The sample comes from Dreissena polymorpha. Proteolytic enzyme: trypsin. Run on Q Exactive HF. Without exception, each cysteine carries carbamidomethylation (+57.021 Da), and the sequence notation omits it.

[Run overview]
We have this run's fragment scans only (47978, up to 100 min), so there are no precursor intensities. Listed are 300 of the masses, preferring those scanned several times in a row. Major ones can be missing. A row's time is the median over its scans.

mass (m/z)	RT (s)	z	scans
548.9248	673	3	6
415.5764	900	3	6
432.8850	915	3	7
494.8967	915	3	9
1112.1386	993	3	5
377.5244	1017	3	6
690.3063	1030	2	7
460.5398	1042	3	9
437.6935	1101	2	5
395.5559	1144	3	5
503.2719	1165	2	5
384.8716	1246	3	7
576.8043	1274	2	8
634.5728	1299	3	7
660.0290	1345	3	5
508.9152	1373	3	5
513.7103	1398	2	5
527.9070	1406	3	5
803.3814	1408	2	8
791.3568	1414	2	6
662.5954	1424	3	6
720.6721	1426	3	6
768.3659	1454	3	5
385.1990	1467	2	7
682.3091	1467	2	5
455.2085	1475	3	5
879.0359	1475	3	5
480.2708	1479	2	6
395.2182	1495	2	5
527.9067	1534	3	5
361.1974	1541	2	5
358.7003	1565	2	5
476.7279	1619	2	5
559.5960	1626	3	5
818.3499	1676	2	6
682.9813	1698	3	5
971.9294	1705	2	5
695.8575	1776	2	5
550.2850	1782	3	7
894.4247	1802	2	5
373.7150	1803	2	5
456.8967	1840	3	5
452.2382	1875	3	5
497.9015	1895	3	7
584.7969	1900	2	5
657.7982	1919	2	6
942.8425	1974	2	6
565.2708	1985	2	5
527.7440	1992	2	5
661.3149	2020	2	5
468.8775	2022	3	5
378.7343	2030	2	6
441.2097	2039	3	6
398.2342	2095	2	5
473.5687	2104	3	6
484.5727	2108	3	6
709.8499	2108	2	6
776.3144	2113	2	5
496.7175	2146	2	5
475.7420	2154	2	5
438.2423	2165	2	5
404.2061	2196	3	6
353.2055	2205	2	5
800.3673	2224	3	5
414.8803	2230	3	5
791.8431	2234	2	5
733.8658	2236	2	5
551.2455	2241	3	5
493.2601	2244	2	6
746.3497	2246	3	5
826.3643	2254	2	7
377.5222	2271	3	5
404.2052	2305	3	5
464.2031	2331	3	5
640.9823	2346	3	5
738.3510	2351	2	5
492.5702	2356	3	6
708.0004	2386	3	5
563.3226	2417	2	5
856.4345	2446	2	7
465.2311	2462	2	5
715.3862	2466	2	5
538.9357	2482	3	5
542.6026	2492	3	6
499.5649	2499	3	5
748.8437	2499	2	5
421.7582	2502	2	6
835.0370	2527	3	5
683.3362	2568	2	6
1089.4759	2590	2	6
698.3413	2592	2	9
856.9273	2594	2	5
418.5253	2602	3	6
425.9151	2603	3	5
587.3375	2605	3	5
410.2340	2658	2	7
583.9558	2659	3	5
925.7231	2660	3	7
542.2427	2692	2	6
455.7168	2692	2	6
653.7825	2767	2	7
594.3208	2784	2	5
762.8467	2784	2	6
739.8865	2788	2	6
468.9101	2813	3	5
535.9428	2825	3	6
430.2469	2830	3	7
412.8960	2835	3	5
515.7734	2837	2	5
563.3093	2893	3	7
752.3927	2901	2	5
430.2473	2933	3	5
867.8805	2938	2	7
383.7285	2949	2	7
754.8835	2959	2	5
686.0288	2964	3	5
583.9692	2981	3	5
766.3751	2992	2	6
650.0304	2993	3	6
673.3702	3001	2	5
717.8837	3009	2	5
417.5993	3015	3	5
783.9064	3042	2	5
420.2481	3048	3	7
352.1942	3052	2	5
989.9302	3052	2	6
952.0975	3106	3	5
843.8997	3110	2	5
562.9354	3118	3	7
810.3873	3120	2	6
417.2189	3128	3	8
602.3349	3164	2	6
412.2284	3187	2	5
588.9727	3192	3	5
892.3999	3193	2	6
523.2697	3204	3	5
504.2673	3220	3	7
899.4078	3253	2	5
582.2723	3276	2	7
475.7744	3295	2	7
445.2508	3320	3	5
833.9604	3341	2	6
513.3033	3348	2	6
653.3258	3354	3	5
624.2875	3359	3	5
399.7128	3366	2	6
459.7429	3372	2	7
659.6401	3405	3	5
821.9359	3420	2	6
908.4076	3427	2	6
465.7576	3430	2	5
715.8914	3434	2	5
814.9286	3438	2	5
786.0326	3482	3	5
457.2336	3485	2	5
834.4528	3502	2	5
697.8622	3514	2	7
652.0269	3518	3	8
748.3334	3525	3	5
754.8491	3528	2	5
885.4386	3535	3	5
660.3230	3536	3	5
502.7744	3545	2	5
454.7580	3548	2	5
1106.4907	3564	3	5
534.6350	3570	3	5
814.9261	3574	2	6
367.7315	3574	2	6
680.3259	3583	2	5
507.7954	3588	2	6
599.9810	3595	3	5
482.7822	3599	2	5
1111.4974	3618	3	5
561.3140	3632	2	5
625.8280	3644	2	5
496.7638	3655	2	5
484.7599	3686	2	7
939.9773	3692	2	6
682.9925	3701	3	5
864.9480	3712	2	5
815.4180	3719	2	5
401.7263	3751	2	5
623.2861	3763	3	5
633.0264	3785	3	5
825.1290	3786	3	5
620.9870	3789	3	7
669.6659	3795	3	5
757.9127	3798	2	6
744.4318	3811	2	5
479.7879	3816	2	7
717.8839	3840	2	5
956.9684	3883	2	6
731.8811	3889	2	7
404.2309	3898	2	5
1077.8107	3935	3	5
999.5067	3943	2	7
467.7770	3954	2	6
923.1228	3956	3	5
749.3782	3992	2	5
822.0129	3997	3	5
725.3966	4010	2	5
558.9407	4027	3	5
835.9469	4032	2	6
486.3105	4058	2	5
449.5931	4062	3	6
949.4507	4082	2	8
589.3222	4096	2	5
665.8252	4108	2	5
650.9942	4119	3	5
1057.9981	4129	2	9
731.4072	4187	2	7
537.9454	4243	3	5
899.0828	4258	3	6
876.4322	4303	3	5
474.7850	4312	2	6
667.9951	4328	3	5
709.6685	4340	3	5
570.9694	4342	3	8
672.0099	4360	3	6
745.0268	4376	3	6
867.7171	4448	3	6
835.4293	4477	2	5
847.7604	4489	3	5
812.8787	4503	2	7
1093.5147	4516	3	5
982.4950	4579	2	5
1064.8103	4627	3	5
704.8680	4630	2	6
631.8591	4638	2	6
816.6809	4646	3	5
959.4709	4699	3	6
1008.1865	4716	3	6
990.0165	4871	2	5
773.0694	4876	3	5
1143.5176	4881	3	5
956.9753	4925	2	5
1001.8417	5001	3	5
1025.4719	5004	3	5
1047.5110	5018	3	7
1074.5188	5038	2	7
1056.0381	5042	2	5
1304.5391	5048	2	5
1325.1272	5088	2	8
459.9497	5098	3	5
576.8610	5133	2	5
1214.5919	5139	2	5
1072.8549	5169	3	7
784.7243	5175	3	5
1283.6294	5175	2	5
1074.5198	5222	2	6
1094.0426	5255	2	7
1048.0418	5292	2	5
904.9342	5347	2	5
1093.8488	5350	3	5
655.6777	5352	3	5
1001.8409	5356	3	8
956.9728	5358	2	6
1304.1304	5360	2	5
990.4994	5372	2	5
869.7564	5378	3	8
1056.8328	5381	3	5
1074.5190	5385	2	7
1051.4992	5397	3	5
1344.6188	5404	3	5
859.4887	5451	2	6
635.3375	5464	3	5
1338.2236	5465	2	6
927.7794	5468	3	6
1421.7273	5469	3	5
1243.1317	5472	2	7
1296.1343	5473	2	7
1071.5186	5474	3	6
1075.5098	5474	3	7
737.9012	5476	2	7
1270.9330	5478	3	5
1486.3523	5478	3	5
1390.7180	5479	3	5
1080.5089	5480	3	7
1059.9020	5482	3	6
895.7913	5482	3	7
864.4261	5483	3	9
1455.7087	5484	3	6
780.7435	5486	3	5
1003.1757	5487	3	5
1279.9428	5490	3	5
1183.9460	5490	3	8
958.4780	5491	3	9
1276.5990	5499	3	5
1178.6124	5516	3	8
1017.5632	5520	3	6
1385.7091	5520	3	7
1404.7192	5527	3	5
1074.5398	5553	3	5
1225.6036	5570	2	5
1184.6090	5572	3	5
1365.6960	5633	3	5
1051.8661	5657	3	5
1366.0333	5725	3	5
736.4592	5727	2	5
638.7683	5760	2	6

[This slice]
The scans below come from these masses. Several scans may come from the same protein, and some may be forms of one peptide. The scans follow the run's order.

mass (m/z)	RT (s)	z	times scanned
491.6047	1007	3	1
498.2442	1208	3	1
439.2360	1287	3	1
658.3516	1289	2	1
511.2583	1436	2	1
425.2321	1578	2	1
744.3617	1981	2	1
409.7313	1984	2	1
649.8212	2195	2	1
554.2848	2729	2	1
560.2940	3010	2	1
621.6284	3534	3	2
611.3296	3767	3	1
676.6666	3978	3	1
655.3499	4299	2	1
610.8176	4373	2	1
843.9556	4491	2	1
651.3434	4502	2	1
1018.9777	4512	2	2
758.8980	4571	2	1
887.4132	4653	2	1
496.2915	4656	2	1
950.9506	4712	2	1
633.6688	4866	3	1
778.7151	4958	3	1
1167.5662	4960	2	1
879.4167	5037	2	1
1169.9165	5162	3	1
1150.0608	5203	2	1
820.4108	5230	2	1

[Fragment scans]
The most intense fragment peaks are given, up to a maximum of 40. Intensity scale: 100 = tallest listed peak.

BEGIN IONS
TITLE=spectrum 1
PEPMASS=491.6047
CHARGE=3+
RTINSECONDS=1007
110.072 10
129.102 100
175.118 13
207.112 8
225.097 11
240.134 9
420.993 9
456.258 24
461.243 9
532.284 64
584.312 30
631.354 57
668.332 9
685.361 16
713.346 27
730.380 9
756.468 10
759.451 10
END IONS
Leading candidate: RGLEQEKVAAQSR selected as M+1 (99%)
Protein: Uncharacterized protein (DPMN_188460, A0A9D4DSG4)
Peak identities:
175.118  y1
456.258  b4
461.243  y4
532.284  y5
584.312  b5
631.354  y6
685.361  a6
713.346  b6
759.451  y7

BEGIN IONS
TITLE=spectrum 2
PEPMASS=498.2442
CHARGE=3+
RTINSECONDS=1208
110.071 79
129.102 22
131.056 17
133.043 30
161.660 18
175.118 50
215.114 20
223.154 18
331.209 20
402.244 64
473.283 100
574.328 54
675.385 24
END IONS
Leading candidate: NNDKSVCTTAAVGR (90%)
Protein: Salivary lipocalin (DPMN_165829, A0A9D4IX11)
Peak identities:
133.043  imm(C(cam))
175.118  y1
215.114  y2-17
331.209  y3
402.244  y4
473.283  y5
574.328  y6
675.385  y7

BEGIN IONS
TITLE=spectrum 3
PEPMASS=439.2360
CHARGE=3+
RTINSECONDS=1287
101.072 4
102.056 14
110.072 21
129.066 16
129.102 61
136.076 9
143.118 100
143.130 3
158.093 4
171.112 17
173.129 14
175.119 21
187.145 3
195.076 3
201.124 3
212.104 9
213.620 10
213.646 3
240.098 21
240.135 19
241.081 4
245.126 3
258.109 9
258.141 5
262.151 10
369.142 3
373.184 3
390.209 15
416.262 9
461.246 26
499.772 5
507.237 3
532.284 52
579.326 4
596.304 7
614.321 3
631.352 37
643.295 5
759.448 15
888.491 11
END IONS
Leading candidate: GLEQEKVAAQSR (99%)
Protein: Uncharacterized protein (DPMN_188460, A0A9D4DSG4)
Peak identities:
101.072  imm(Q)
102.056  imm(E)
143.118  a2
158.093  y1-17
171.112  b2
175.119  y1
240.098  int(EQ-18)
245.126  y2-17
258.109  int(EQ)
262.151  y2
373.184  y3-17
390.209  y3
461.246  y4
499.772  y9-18^2
532.284  y5
614.321  y6-17
631.352  y6
759.448  y7
888.491  y8

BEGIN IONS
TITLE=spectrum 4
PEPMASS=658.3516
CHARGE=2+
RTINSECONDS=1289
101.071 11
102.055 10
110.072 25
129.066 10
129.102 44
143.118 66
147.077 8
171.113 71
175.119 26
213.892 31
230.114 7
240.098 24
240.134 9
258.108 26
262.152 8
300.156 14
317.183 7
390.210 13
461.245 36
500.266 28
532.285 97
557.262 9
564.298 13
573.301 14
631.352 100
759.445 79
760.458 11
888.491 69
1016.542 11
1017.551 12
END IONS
Same neutral mass as scan 3, in a different charge state and at about the same time. Shared peaks include that scan's y1, y2, y3, y4, y5, y6, y7 and y8.
Leading candidate: GLEQEKVAAQSR (99%)
Protein: Uncharacterized protein (DPMN_188460, A0A9D4DSG4)
Peak identities:
101.071  imm(Q)
102.055  imm(E)
143.118  a2
171.113  b2
175.119  y1
230.114  int(EQ-28)
240.098  int(EQ-18)
258.108  int(EQ)
262.152  y2
300.156  b3
390.210  y3
461.245  y4
500.266  y9-17^2
532.285  y5
557.262  b5
564.298  y10-18^2
573.301  y10^2
631.352  y6
759.445  y7
888.491  y8
1016.542  y9
1017.551  y9 M+1

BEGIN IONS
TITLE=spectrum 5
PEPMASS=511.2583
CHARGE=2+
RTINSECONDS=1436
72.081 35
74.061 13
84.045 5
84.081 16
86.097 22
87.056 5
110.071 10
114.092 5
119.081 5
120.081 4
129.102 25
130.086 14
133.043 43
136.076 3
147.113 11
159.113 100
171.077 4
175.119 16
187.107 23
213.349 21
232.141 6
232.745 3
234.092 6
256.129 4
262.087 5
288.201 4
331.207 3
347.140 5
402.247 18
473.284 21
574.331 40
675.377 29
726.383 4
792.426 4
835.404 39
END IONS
Compared with scan 2, this peptide measures about 471.21 Da lighter. The peaks in common include scan 2's y1, y3, y4, y5, y6 and y7.
Leading candidate: SVCTTAAVGR (99%)
Protein: Salivary lipocalin (DPMN_165829, A0A9D4IX11)
Peak identities:
72.081  imm(V)
74.061  imm(T)
133.043  imm(C(cam))
159.113  a2
175.119  y1
187.107  b2
232.141  y2
234.092  int(CT-28)
262.087  int(CT)
331.207  y3
347.140  b3
402.247  y4
473.284  y5
574.331  y6
675.377  y7
835.404  y8

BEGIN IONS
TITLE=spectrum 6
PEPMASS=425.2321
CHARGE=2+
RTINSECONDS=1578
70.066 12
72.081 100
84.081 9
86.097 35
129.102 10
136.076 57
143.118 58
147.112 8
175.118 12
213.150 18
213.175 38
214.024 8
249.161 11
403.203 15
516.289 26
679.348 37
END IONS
Leading candidate: VAYINNR (98%)
Protein: Calsyntenin C-terminal domain-containing protein (DPMN_047792, A0A9D4DAD5)
Peak identities:
72.081  imm(V)
86.097  imm(L/I)
136.076  imm(Y)
143.118  a2
175.118  y1
403.203  y3
516.289  y4
679.348  y5

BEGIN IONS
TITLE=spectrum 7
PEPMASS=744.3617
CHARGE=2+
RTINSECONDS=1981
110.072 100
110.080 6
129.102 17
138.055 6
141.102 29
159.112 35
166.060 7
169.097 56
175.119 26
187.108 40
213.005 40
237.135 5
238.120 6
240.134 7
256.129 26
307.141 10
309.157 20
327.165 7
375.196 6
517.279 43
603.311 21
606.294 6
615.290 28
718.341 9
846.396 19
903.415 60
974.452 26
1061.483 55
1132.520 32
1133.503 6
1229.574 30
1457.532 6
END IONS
Leading candidate: SVAPASAGGADEVAER selected as M+1 (99%)
Protein: HP domain-containing protein (DPMN_188841, A0A9D4IBQ5)
Peak identities:
159.112  a2
169.097  b2-18
175.119  y1
187.108  b2
238.120  int(PAS-18)
240.134  b3-18
256.129  int(PAS)
327.165  int(APAS)
375.196  y3
603.311  y5
606.294  y13-18^2
615.290  y13^2
718.341  y6
846.396  y8
903.415  y9
974.452  y10
1061.483  y11
1132.520  y12
1229.574  y13

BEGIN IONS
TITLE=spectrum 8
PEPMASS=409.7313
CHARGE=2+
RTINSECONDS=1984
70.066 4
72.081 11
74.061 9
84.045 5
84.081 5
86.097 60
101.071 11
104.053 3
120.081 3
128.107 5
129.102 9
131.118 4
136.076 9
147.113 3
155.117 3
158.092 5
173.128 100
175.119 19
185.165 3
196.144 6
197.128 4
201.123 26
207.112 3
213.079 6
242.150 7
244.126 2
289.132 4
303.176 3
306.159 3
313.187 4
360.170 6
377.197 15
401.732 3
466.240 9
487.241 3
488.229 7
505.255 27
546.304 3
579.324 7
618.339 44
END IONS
Leading candidate: TVIQAMR (99%)
Protein: Asparagine--tRNA ligase, cytoplasmic (DPMN_115453, A0A9D4QSH3)
Peak identities:
72.081  imm(V)
74.061  a1
84.045  imm(Q-17)
86.097  imm(L/I)
101.071  imm(Q)
104.053  imm(M)
158.092  y1-17
173.128  a2
175.119  y1
201.123  b2
242.150  int(IQ)
289.132  y2-17
306.159  y2
313.187  int(IQA)
360.170  y3-17
377.197  y3
487.241  y4-18
488.229  y4-17
505.255  y4
618.339  y5

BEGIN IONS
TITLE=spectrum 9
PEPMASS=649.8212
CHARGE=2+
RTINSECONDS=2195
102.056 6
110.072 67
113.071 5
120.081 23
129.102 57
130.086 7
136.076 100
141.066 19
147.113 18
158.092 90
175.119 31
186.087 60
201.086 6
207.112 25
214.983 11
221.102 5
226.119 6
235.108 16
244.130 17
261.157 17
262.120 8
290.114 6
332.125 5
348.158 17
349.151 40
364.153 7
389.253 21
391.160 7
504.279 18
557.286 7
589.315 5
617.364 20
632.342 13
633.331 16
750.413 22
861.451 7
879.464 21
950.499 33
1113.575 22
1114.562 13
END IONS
Leading candidate: NAYAEFVDKNK (99%)
Protein: Uncharacterized protein (DPMN_121039, A0A9D4JP42)
Peak identities:
102.056  imm(E)
120.081  imm(F)
129.102  y1-18
130.086  y1-17
136.076  imm(Y)
147.113  y1
158.092  a2
186.087  b2
201.086  int(AE)
207.112  int(AY-28)
235.108  int(AY)
244.130  y2-17
261.157  y2
332.125  b3-17
348.158  int(AEF)
349.151  b3
364.153  int(YAE)
389.253  y3
504.279  y4
557.286  y9^2
750.413  y6
861.451  y7-18
879.464  y7
950.499  y8
1113.575  y9

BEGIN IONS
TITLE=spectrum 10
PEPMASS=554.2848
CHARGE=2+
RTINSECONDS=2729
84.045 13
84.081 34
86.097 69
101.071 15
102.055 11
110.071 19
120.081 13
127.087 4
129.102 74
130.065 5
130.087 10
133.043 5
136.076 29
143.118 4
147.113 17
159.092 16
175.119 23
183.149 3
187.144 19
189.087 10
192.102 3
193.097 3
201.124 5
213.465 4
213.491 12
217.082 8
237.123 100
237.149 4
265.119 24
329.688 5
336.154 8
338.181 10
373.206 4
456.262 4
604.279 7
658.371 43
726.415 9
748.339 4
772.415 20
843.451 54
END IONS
Leading candidate: TYANPCILR (98%)
Protein: Kazal-like domain-containing protein (DPMN_037644, A0A9D4MDT3)
Peak identities:
86.097  imm(L/I)
133.043  imm(C(cam))
136.076  imm(Y)
175.119  y1
237.123  a2
265.119  b2
329.688  y5^2
336.154  b3
658.371  y5
772.415  y6
843.451  y7

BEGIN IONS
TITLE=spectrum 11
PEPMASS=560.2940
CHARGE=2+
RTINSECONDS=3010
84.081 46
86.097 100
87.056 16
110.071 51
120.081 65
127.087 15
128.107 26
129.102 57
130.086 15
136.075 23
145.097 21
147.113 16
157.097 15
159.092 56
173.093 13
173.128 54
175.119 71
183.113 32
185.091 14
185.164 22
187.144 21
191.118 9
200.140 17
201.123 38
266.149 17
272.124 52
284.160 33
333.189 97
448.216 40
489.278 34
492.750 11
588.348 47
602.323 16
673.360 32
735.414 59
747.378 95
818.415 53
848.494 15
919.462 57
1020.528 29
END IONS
Leading candidate: VTTAWIDGTR (99%)
Protein: C-type lectin domain-containing protein (DPMN_135408, A0A9D4G1U8)
Peak identities:
86.097  imm(L/I)
145.097  int(TA-28)
159.092  imm(W)
173.093  int(TA)
173.128  a2
175.119  y1
183.113  b2-18
201.123  b2
284.160  b3-18
333.189  y3
448.216  y4
747.378  y6
818.415  y7
919.462  y8

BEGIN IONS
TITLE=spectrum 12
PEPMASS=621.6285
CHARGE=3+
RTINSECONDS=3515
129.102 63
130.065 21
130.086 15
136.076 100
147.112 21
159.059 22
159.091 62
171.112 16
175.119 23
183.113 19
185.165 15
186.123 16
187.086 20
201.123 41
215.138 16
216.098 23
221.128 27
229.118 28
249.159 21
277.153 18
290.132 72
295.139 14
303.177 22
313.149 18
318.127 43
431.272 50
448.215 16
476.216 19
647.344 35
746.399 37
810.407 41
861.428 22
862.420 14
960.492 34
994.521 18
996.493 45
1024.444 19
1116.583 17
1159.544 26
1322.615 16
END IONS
Leading candidate: IDPTNYYWYTDQRK (99%)
Protein: Asparagine--tRNA ligase, cytoplasmic (DPMN_115453, A0A9D4QSH3)
Peak identities:
129.102  y1-18
130.086  y1-17
136.076  imm(Y)
147.112  y1
159.091  imm(W)
201.123  a2
216.098  int(TN)
229.118  b2
295.139  int(PTN-18)
313.149  int(PTN)
431.272  y3
476.216  int(PTNY)
647.344  y5
810.407  y6
996.493  y7
1159.544  y8
1322.615  y9

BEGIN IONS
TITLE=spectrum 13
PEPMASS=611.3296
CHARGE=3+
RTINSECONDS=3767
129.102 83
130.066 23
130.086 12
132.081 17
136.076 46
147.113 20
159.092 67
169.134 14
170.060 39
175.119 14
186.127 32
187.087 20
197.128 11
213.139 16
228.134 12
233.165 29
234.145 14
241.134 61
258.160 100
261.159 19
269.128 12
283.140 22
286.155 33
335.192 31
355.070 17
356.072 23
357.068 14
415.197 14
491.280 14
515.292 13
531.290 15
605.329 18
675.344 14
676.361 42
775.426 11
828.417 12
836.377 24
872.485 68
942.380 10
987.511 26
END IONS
Leading candidate: WVFLNGKDPVANGVTSK (99%)
Protein: C-type lectin domain-containing protein (DPMN_135408, A0A9D4G1U8)
Peak identities:
129.102  y1-18
130.086  y1-17
147.113  y1
159.092  imm(W)
169.134  int(PV-28)
197.128  int(PV)
228.134  int(LN)
233.165  int(FL-28)
234.145  y2
258.160  a2
261.159  int(FL)
286.155  b2
335.192  y3
491.280  y5
605.329  y6
676.361  y7
775.426  y8
872.485  y9
987.511  y10

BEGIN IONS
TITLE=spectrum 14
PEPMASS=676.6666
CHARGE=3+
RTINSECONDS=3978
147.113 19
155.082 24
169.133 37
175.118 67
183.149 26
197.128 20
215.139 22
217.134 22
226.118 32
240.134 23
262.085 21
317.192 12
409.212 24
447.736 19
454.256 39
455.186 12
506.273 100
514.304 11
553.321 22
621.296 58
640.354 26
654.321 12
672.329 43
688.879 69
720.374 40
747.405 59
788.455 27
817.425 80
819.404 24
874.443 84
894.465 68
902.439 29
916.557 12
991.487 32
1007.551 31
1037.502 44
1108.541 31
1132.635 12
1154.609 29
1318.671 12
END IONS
Leading candidate: KDNAATAFTAYGPVDSPFR (99%)
Protein: C1q domain-containing protein (DPMN_138167, A0A9D4G6T6)
Peak identities:
155.082  int(GP)
169.133  int(PV-28)
175.118  y1
197.128  int(PV)
226.118  b2-18
409.212  y7^2
506.273  y4
621.296  y5
654.321  b7-18
672.329  b7
720.374  y6
817.425  y7
819.404  b8
874.443  y8
902.439  b9-18
991.487  b10
1037.502  y9
1108.541  y10

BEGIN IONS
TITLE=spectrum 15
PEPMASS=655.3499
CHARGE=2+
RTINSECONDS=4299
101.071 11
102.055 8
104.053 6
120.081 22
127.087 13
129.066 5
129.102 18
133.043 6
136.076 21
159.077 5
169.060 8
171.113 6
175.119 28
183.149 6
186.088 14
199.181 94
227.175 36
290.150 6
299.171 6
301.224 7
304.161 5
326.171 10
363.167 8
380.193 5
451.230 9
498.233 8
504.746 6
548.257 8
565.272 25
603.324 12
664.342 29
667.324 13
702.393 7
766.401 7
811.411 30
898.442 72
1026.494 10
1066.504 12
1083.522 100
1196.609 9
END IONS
Leading candidate: LLGQSFVNFER (99%)
Protein: C-type lectin domain-containing protein (DPMN_135408, A0A9D4G1U8)
Peak identities:
101.071  imm(Q)
102.055  imm(E)
120.081  imm(F)
171.113  int(LG)
175.119  y1
186.088  int(GQ)
199.181  a2
227.175  b2
299.171  int(LGQ)
304.161  y2
363.167  int(QSF)
451.230  y3
504.746  y8-18^2
565.272  y4
664.342  y5
811.411  y6
898.442  y7
1026.494  y8
1066.504  y9-17
1083.522  y9
1196.609  y10

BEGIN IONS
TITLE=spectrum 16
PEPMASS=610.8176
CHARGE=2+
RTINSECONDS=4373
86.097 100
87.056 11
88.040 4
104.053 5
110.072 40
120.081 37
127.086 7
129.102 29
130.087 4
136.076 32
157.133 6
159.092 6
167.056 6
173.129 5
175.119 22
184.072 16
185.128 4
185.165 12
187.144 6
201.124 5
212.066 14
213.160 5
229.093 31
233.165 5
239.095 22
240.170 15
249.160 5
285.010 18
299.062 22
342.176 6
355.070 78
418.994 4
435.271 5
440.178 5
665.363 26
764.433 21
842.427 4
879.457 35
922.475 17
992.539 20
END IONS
Leading candidate: NNLDVTEFIR (99%)
Protein: Chondroitin sulfate proteoglycan 4 (DPMN_110445, A0A9D4KC14)
Peak identities:
86.097  imm(L/I)
87.056  a1
88.040  imm(D)
120.081  imm(F)
173.129  int(VT-28)
175.119  y1
201.124  int(VT)
212.066  b2-17
229.093  b2
342.176  b3
435.271  y3
440.178  b4-17
665.363  y5
764.433  y6
879.457  y7
992.539  y8

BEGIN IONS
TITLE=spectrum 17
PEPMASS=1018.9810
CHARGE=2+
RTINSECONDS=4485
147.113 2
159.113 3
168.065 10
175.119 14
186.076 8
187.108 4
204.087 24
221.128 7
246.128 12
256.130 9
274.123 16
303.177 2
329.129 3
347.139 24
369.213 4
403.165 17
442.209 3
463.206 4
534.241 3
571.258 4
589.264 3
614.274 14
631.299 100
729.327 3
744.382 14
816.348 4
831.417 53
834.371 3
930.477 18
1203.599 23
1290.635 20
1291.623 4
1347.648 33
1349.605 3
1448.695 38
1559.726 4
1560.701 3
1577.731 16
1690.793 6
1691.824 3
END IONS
Leading candidate: SVCLETGSWSVSLPACQR (75%)
Peak identities:
159.113  a2
175.119  y1
187.108  b2
246.128  int(CL-28)
274.123  int(CL)
303.177  y2
329.129  b3-18
347.139  b3
369.213  int(SLPA)
403.165  int(CLE)
442.209  b4-18
463.206  y3
534.241  y4
571.258  b5-18
589.264  b5
614.274  y5-17
631.299  y5
729.327  b7-18
744.382  y6
816.348  b8-18
831.417  y7
834.371  b8
930.477  y8
1203.599  y10
1290.635  y11
1347.648  y12
1448.695  y13
1559.726  y14-18
1560.701  y14-17
1577.731  y14
1690.793  y15

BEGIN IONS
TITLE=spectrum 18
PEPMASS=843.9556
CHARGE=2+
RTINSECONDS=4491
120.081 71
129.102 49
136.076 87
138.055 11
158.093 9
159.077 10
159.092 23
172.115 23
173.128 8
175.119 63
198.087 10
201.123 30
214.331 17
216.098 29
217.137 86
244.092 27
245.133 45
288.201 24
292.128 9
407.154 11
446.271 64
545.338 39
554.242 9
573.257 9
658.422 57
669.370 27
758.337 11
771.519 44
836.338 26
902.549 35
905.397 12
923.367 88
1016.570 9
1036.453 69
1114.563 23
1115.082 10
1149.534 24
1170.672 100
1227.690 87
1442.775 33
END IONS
Leading candidate: MISQGPGNMILVGTIR (99%)
Protein: Echinoderm microtubule-associated protein-like 2 (DPMN_101980, A0A9D4LKE9)
Peak identities:
158.093  y1-17
159.077  int(GT)
173.128  int(IS-28)
175.119  y1
198.087  int(SQ-18)
201.123  int(IS)
216.098  int(SQ)
217.137  a2
245.133  b2
288.201  y2
446.271  y4
545.338  y5
658.422  y6
669.370  y13-18^2
771.519  y7
902.549  y8
1170.672  y11
1227.690  y12
1442.775  y14

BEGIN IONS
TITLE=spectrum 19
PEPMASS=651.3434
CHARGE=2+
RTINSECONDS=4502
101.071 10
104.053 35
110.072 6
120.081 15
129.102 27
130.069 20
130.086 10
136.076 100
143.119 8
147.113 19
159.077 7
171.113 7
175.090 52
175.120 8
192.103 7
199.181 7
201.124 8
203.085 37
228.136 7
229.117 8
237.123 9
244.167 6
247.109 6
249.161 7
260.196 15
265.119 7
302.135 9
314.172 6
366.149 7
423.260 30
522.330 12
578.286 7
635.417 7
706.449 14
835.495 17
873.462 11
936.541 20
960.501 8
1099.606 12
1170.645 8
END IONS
Leading candidate: MAYTEALVYLK (99%)
Protein: Asparagine--tRNA ligase, cytoplasmic (DPMN_115453, A0A9D4QSH3)
Peak identities:
104.053  imm(M)
129.102  y1-18
130.086  y1-17
136.076  imm(Y)
147.113  y1
175.090  a2
203.085  b2
237.123  int(YT-28)
247.109  int(YT-18)
260.196  y2
265.119  int(YT)
302.135  int(TEA)
314.172  int(EAL)
366.149  b3
423.260  y3
522.330  y4
635.417  y5
706.449  y6
835.495  y7
936.541  y8
1099.606  y9
1170.645  y10

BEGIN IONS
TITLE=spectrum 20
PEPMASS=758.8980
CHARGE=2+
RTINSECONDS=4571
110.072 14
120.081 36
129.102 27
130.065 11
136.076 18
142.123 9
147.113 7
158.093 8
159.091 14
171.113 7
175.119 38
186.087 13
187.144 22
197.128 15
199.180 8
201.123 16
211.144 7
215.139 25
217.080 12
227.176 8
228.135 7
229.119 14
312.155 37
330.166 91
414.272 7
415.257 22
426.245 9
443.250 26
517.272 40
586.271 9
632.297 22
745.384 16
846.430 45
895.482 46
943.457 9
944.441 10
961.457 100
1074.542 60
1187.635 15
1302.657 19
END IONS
Leading candidate: ITDLIDTLDVNER (99%)
Protein: C1q domain-containing protein (DPMN_138167, A0A9D4G6T6)
Peak identities:
158.093  y1-17
175.119  y1
187.144  a2
197.128  b2-18
199.180  int(LI-28)
201.123  int(DL-28)
215.139  b2
217.080  int(TD)
227.176  int(LI)
229.119  int(DL)
312.155  b3-18
330.166  b3
415.257  a4
443.250  b4
517.272  y4
632.297  y5
745.384  y6
846.430  y7
961.457  y8
1074.542  y9
1187.635  y10
1302.657  y11

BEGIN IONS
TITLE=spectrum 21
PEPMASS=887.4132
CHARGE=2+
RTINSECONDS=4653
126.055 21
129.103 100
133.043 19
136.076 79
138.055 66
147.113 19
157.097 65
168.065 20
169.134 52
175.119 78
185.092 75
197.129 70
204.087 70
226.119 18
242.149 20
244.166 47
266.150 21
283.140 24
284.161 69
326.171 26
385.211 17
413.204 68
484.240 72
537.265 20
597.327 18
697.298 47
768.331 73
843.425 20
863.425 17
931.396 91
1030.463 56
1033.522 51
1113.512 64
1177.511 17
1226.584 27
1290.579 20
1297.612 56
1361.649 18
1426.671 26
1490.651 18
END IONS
Leading candidate: SPVEALM[Oxidation]VYACNFEK (75%)
Peak identities:
129.103  y1-18
133.043  imm(C(cam))
136.076  imm(Y)
147.113  y1
157.097  a2
169.134  int(PV-28)
185.092  b2
197.129  int(PV)
266.150  b3-18
284.161  b3
326.171  int(PVE)
385.211  a4
413.204  b4
484.240  b5
537.265  y4
597.327  b6
697.298  y5
768.331  y6
843.425  b8
931.396  y7
1030.463  y8
1177.511  y9
1226.584  y10-64
1290.579  y10
1361.649  y11
1426.671  y12-64
1490.651  y12

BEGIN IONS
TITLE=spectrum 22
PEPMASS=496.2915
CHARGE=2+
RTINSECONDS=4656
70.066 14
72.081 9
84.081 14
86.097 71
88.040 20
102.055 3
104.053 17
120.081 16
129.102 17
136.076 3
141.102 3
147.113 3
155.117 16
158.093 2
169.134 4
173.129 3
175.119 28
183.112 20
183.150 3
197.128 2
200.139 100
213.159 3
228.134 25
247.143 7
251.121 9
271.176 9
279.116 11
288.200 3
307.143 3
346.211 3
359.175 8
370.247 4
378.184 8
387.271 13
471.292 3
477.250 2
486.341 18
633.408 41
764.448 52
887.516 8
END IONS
Leading candidate: NLMFVVLR (99%)
Protein: Asparagine--tRNA ligase, cytoplasmic (DPMN_115453, A0A9D4QSH3)
Peak identities:
72.081  imm(V)
86.097  imm(L/I)
104.053  imm(M)
120.081  imm(F)
158.093  y1-17
175.119  y1
200.139  a2
213.159  int(VL)
228.134  b2
247.143  int(FV)
251.121  int(MF-28)
271.176  y2-17
279.116  int(MF)
288.200  y2
346.211  int(FVV)
359.175  b3
370.247  y3-17
378.184  int(MFV)
387.271  y3
477.250  int(MFVV)
486.341  y4
633.408  y5
764.448  y6

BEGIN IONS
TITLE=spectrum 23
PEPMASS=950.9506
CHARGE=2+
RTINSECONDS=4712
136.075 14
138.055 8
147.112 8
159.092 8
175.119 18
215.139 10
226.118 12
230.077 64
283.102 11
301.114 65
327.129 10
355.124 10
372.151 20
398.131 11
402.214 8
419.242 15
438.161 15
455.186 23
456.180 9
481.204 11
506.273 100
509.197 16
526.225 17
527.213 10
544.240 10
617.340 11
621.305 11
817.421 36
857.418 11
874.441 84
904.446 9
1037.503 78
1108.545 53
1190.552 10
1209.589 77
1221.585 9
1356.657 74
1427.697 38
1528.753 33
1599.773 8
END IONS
Leading candidate: DNAATAFTAYGPVDSPFR selected as M+1 (99%)
Protein: C1q domain-containing protein (DPMN_138167, A0A9D4G6T6)
Peak identities:
136.075  imm(Y)
175.119  y1
230.077  b2
283.102  b3-18
301.114  b3
355.124  b4-17
372.151  b4
402.214  y3-17
419.242  y3
455.186  b5-18
456.180  b5-17
506.273  y4
526.225  b6-18
527.213  b6-17
544.240  b6
621.305  y5
817.421  y7
857.418  y8-17
874.441  y8
1037.503  y9
1108.545  y10
1209.589  y11
1356.657  y12
1427.697  y13
1528.753  y14
1599.773  y15

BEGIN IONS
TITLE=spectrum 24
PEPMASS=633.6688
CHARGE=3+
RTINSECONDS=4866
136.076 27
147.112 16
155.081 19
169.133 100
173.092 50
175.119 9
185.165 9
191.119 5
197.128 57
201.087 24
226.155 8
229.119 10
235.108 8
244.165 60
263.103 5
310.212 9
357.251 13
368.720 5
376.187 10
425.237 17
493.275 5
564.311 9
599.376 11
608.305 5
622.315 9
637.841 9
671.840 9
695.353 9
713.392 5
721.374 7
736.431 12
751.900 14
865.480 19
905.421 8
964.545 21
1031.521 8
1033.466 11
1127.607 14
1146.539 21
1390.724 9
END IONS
Leading candidate: AEPVLDFYVEHLELPK (99%)
Protein: Calsyntenin C-terminal domain-containing protein (DPMN_047792, A0A9D4DAD5)
Peak identities:
136.076  imm(Y)
147.112  y1
169.133  int(PV-28)
173.092  a2
197.128  int(PV)
201.087  b2
226.155  y2-18
229.119  int(LD)
235.108  int(DF-28)
244.165  y2
263.103  int(DF)
310.212  int(PVL)
357.251  y3
368.720  y6^2
376.187  int(LDF)
425.237  int(PVLD)
493.275  int(HLEL)
564.311  y9^2
599.376  y5
637.841  y10^2
695.353  y11^2
736.431  y6
751.900  y12^2
865.480  y7
964.545  y8
1127.607  y9

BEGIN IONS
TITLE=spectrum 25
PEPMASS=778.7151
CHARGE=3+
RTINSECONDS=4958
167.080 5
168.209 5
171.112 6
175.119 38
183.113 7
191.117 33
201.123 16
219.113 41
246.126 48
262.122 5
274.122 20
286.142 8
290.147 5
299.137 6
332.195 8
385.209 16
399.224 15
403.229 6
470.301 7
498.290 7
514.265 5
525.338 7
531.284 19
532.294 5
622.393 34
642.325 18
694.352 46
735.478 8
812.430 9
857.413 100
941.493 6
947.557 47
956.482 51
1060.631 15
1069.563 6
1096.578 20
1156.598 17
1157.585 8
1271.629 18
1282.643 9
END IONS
Leading candidate: AFLSSSDQNLDSLVYYQLDR (99%)
Protein: FZ domain-containing protein (DPMN_184220, A0A9D4DI38)
Peak identities:
175.119  y1
183.113  int(LS-18)
191.117  a2
201.123  int(LS)
219.113  b2
290.147  y2
332.195  b3
403.229  y3
514.265  y4-17
531.284  y4
694.352  y5
857.413  y6
956.482  y7
1069.563  y8
1156.598  y9
1271.629  y10

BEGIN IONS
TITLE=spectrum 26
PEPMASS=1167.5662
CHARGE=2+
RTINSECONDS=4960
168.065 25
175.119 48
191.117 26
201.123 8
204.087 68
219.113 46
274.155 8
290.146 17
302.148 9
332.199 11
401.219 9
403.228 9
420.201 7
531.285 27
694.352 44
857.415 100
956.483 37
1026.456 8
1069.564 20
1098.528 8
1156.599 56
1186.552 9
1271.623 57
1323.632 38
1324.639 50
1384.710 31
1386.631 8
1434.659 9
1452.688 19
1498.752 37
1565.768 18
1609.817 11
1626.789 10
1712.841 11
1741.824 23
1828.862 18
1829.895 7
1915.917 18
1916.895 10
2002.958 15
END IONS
Same neutral mass as scan 25, at another charge and at about the same time. The peaks in common include that scan's y3, y4, y5, y6, y7, y8, y9 and y10.
Leading candidate: AFLSSSDQNLDSLVYYQLDR (99%)
Protein: FZ domain-containing protein (DPMN_184220, A0A9D4DI38)
Peak identities:
175.119  y1
191.117  a2
201.123  int(LS)
219.113  b2
290.146  y2
332.199  b3
401.219  b4-18
403.228  y3
531.285  y4
694.352  y5
857.415  y6
956.483  y7
1069.564  y8
1156.599  y9
1271.623  y10
1384.710  y11
1498.752  y12
1626.789  y13
1741.824  y14
1828.862  y15
1915.917  y16
2002.958  y17

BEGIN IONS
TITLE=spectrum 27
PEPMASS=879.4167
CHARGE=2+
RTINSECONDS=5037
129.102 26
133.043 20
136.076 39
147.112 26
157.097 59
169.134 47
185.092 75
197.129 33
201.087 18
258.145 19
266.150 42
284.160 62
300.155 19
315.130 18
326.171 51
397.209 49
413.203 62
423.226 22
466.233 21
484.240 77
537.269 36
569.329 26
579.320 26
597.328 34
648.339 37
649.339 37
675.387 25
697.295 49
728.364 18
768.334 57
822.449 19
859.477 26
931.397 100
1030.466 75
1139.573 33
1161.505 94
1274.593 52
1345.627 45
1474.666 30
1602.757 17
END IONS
Leading candidate: SPVEALMVYACNFEK (75%)
Peak identities:
129.102  y1-18
133.043  imm(C(cam))
136.076  imm(Y)
147.112  y1
157.097  a2
169.134  int(PV-28)
185.092  b2
197.129  int(PV)
201.087  int(EA)
258.145  y2-18
266.150  b3-18
284.160  b3
300.155  int(VEA)
326.171  int(PVE)
397.209  int(PVEA)
413.203  b4
423.226  y3
466.233  b5-18
484.240  b5
537.269  y4
569.329  a6
597.328  b6
697.295  y5
728.364  b7
768.334  y6
931.397  y7
1030.466  y8
1161.505  y9
1274.593  y10
1345.627  y11
1474.666  y12

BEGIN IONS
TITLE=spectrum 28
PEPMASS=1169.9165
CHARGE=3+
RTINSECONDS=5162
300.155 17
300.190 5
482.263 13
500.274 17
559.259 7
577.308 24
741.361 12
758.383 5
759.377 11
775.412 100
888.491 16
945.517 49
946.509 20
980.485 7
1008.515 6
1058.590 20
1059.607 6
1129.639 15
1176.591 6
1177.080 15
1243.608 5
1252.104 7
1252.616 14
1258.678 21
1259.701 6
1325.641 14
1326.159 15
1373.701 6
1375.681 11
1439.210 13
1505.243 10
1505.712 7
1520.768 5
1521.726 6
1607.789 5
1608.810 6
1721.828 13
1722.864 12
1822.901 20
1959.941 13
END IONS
Leading candidate: TVVEAMGAVFGGTQSLHTNSFDEALGLPTPFSAR (99%)
Protein: methylmalonyl-CoA mutase (DPMN_058799, A0A9D4C2V9)
Peak identities:
300.155  int(VEA)
300.190  b3
482.263  b5-18
500.274  b5
577.308  y5
741.361  b8-18
758.383  y7-17
759.377  b8
775.412  y7
888.491  y8
945.517  y9
980.485  y18^2
1058.590  y10
1129.639  y11
1243.608  y24-17^2
1252.104  y24^2
1252.616  y24^2 M+1
1258.678  y12
1325.641  y25^2
1373.701  y13
1439.210  y28^2
1505.712  b30-18^2
1520.768  y14
1607.789  y15
1721.828  y16
1822.901  y17
1959.941  y18

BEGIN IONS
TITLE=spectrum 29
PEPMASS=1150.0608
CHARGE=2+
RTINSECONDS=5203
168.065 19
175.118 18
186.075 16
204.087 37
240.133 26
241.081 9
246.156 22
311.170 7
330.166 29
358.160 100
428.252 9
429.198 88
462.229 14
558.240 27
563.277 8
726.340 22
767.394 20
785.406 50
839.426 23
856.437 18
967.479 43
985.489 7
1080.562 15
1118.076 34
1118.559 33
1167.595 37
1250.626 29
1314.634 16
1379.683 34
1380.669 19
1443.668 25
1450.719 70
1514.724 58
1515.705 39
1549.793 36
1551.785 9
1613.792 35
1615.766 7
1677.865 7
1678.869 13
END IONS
Leading candidate: [Acetyl]-TDVAEKVAEM[Oxidation]SLGALYTSEAR (99%)
Protein: Asparagine--tRNA ligase, cytoplasmic (DPMN_115453, A0A9D4QSH3)
Peak identities:
175.118  y1
241.081  b2-18
246.156  y2
330.166  a3
358.160  b3
428.252  int(VAEK)
429.198  b4
462.229  y4
558.240  b5
563.277  y5
726.340  y6
767.394  b7-18
785.406  b7
839.426  y7
856.437  b8
967.479  y9
985.489  b9
1080.562  y10
1167.595  y11
1314.634  y12
1379.683  y13-64
1443.668  y13
1450.719  y14-64
1514.724  y14
1549.793  y15-64
1613.792  y15

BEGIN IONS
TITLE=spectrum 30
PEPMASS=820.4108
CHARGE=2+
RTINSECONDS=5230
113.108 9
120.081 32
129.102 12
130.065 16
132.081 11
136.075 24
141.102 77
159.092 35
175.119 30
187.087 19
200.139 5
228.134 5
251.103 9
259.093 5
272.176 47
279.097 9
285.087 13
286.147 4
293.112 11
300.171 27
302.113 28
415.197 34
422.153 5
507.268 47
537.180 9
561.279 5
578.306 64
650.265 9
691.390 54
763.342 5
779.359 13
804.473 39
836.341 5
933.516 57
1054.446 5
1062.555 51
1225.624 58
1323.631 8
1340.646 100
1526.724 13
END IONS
Leading candidate: IWDYEELLAGFQR (99%)
Protein: Asparagine--tRNA ligase, cytoplasmic (DPMN_115453, A0A9D4QSH3)
Peak identities:
120.081  imm(F)
136.075  imm(Y)
159.092  imm(W)
175.119  y1
251.103  int(DY-28)
259.093  int(EE)
272.176  a2
279.097  int(DY)
286.147  y2-17
293.112  int(YE)
300.171  b2
302.113  int(WD)
415.197  b3
422.153  int(YEE)
507.268  y4
537.180  int(DYEE)
561.279  y5-17
578.306  y5
691.390  y6
804.473  y7
836.341  b6
933.516  y8
1062.555  y9
1225.624  y10
1323.631  y11-17
1340.646  y11
1526.724  y12

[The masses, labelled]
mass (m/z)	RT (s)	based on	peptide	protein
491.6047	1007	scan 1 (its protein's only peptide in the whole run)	RGLEQEKVAAQSR selected as M+1	Uncharacterized protein (A0A9D4DSG4) (rests on one peptide)
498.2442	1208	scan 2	NNDKSVCTTAAVGR	Salivary lipocalin (A0A9D4IX11)
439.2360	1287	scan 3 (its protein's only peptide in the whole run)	GLEQEKVAAQSR	Uncharacterized protein (A0A9D4DSG4) (rests on one peptide)
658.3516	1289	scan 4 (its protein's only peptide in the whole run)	GLEQEKVAAQSR	Uncharacterized protein (A0A9D4DSG4) (rests on one peptide)
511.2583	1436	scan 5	SVCTTAAVGR	Salivary lipocalin (A0A9D4IX11)
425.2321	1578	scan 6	VAYINNR	Calsyntenin C-terminal domain-containing protein (A0A9D4DAD5)
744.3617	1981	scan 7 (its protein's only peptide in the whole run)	SVAPASAGGADEVAER selected as M+1	HP domain-containing protein (A0A9D4IBQ5) (rests on one peptide)
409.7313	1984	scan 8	TVIQAMR	Asparagine--tRNA ligase, cytoplasmic (A0A9D4QSH3)
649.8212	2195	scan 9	NAYAEFVDKNK	Uncharacterized protein (A0A9D4JP42)
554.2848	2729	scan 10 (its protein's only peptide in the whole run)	TYANPCILR	Kazal-like domain-containing protein (A0A9D4MDT3) (rests on one peptide)
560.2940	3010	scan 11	VTTAWIDGTR	C-type lectin domain-containing protein (A0A9D4G1U8)
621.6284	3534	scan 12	IDPTNYYWYTDQRK	Asparagine--tRNA ligase, cytoplasmic (A0A9D4QSH3)
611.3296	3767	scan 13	WVFLNGKDPVANGVTSK	C-type lectin domain-containing protein (A0A9D4G1U8)
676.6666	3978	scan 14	KDNAATAFTAYGPVDSPFR	C1q domain-containing protein (A0A9D4G6T6)
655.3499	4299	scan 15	LLGQSFVNFER	C-type lectin domain-containing protein (A0A9D4G1U8)
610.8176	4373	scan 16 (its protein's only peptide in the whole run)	NNLDVTEFIR	Chondroitin sulfate proteoglycan 4 (A0A9D4KC14) (rests on one peptide)
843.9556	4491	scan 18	MISQGPGNMILVGTIR	Echinoderm microtubule-associated protein-like 2 (A0A9D4LKE9)
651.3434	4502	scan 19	MAYTEALVYLK	Asparagine--tRNA ligase, cytoplasmic (A0A9D4QSH3)
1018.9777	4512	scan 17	SVCLETGSWSVSLPACQR (uncertain)	-
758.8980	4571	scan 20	ITDLIDTLDVNER	C1q domain-containing protein (A0A9D4G6T6)
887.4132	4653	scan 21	SPVEALM[Oxidation]VYACNFEK (uncertain)	-
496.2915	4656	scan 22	NLMFVVLR	Asparagine--tRNA ligase, cytoplasmic (A0A9D4QSH3)
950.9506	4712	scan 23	DNAATAFTAYGPVDSPFR selected as M+1	C1q domain-containing protein (A0A9D4G6T6)
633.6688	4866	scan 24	AEPVLDFYVEHLELPK	Calsyntenin C-terminal domain-containing protein (A0A9D4DAD5)
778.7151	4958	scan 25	AFLSSSDQNLDSLVYYQLDR	FZ domain-containing protein (A0A9D4DI38)
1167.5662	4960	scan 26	AFLSSSDQNLDSLVYYQLDR	FZ domain-containing protein (A0A9D4DI38)
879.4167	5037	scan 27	SPVEALMVYACNFEK (uncertain)	-
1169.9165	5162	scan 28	TVVEAMGAVFGGTQSLHTNSFDEALGLPTPFSAR	methylmalonyl-CoA mutase (A0A9D4C2V9)
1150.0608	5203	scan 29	[Acetyl]-TDVAEKVAEM[Oxidation]SLGALYTSEAR	Asparagine--tRNA ligase, cytoplasmic (A0A9D4QSH3)
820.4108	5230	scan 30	IWDYEELLAGFQR	Asparagine--tRNA ligase, cytoplasmic (A0A9D4QSH3)

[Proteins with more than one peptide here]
- Scans 1, 3 and 4: 2 peptides of Uncharacterized protein (DPMN_188460, A0A9D4DSG4). These scans cover residues 67-79 of its 226 residues.
- Scans 2 and 5: 2 peptides of Salivary lipocalin (DPMN_165829, A0A9D4IX11). These scans cover residues 106-119 of its 152 residues.
- Scans 6 and 24: 2 peptides of Calsyntenin C-terminal domain-containing protein (DPMN_047792, A0A9D4DAD5). These scans cover residues 33-39 and 175-190 of its 417 residues.
- Scans 8, 12, 19, 22, 29 and 30: 6 peptides of Asparagine--tRNA ligase, cytoplasmic (DPMN_115453, A0A9D4QSH3). These scans cover residues 2-22, 38-44, 152-159, 400-410, 488-500 and 503-516 of its 557 residues.
- Scans 11, 13 and 15: 3 peptides of C-type lectin domain-containing protein (DPMN_135408, A0A9D4G1U8). These scans cover residues 60-70, 194-203 and 210-226 of its 267 residues.
- Scans 14, 20 and 23: 3 peptides of C1q domain-containing protein (DPMN_138167, A0A9D4G6T6). These scans cover residues 55-67 and 136-154 of its 273 residues.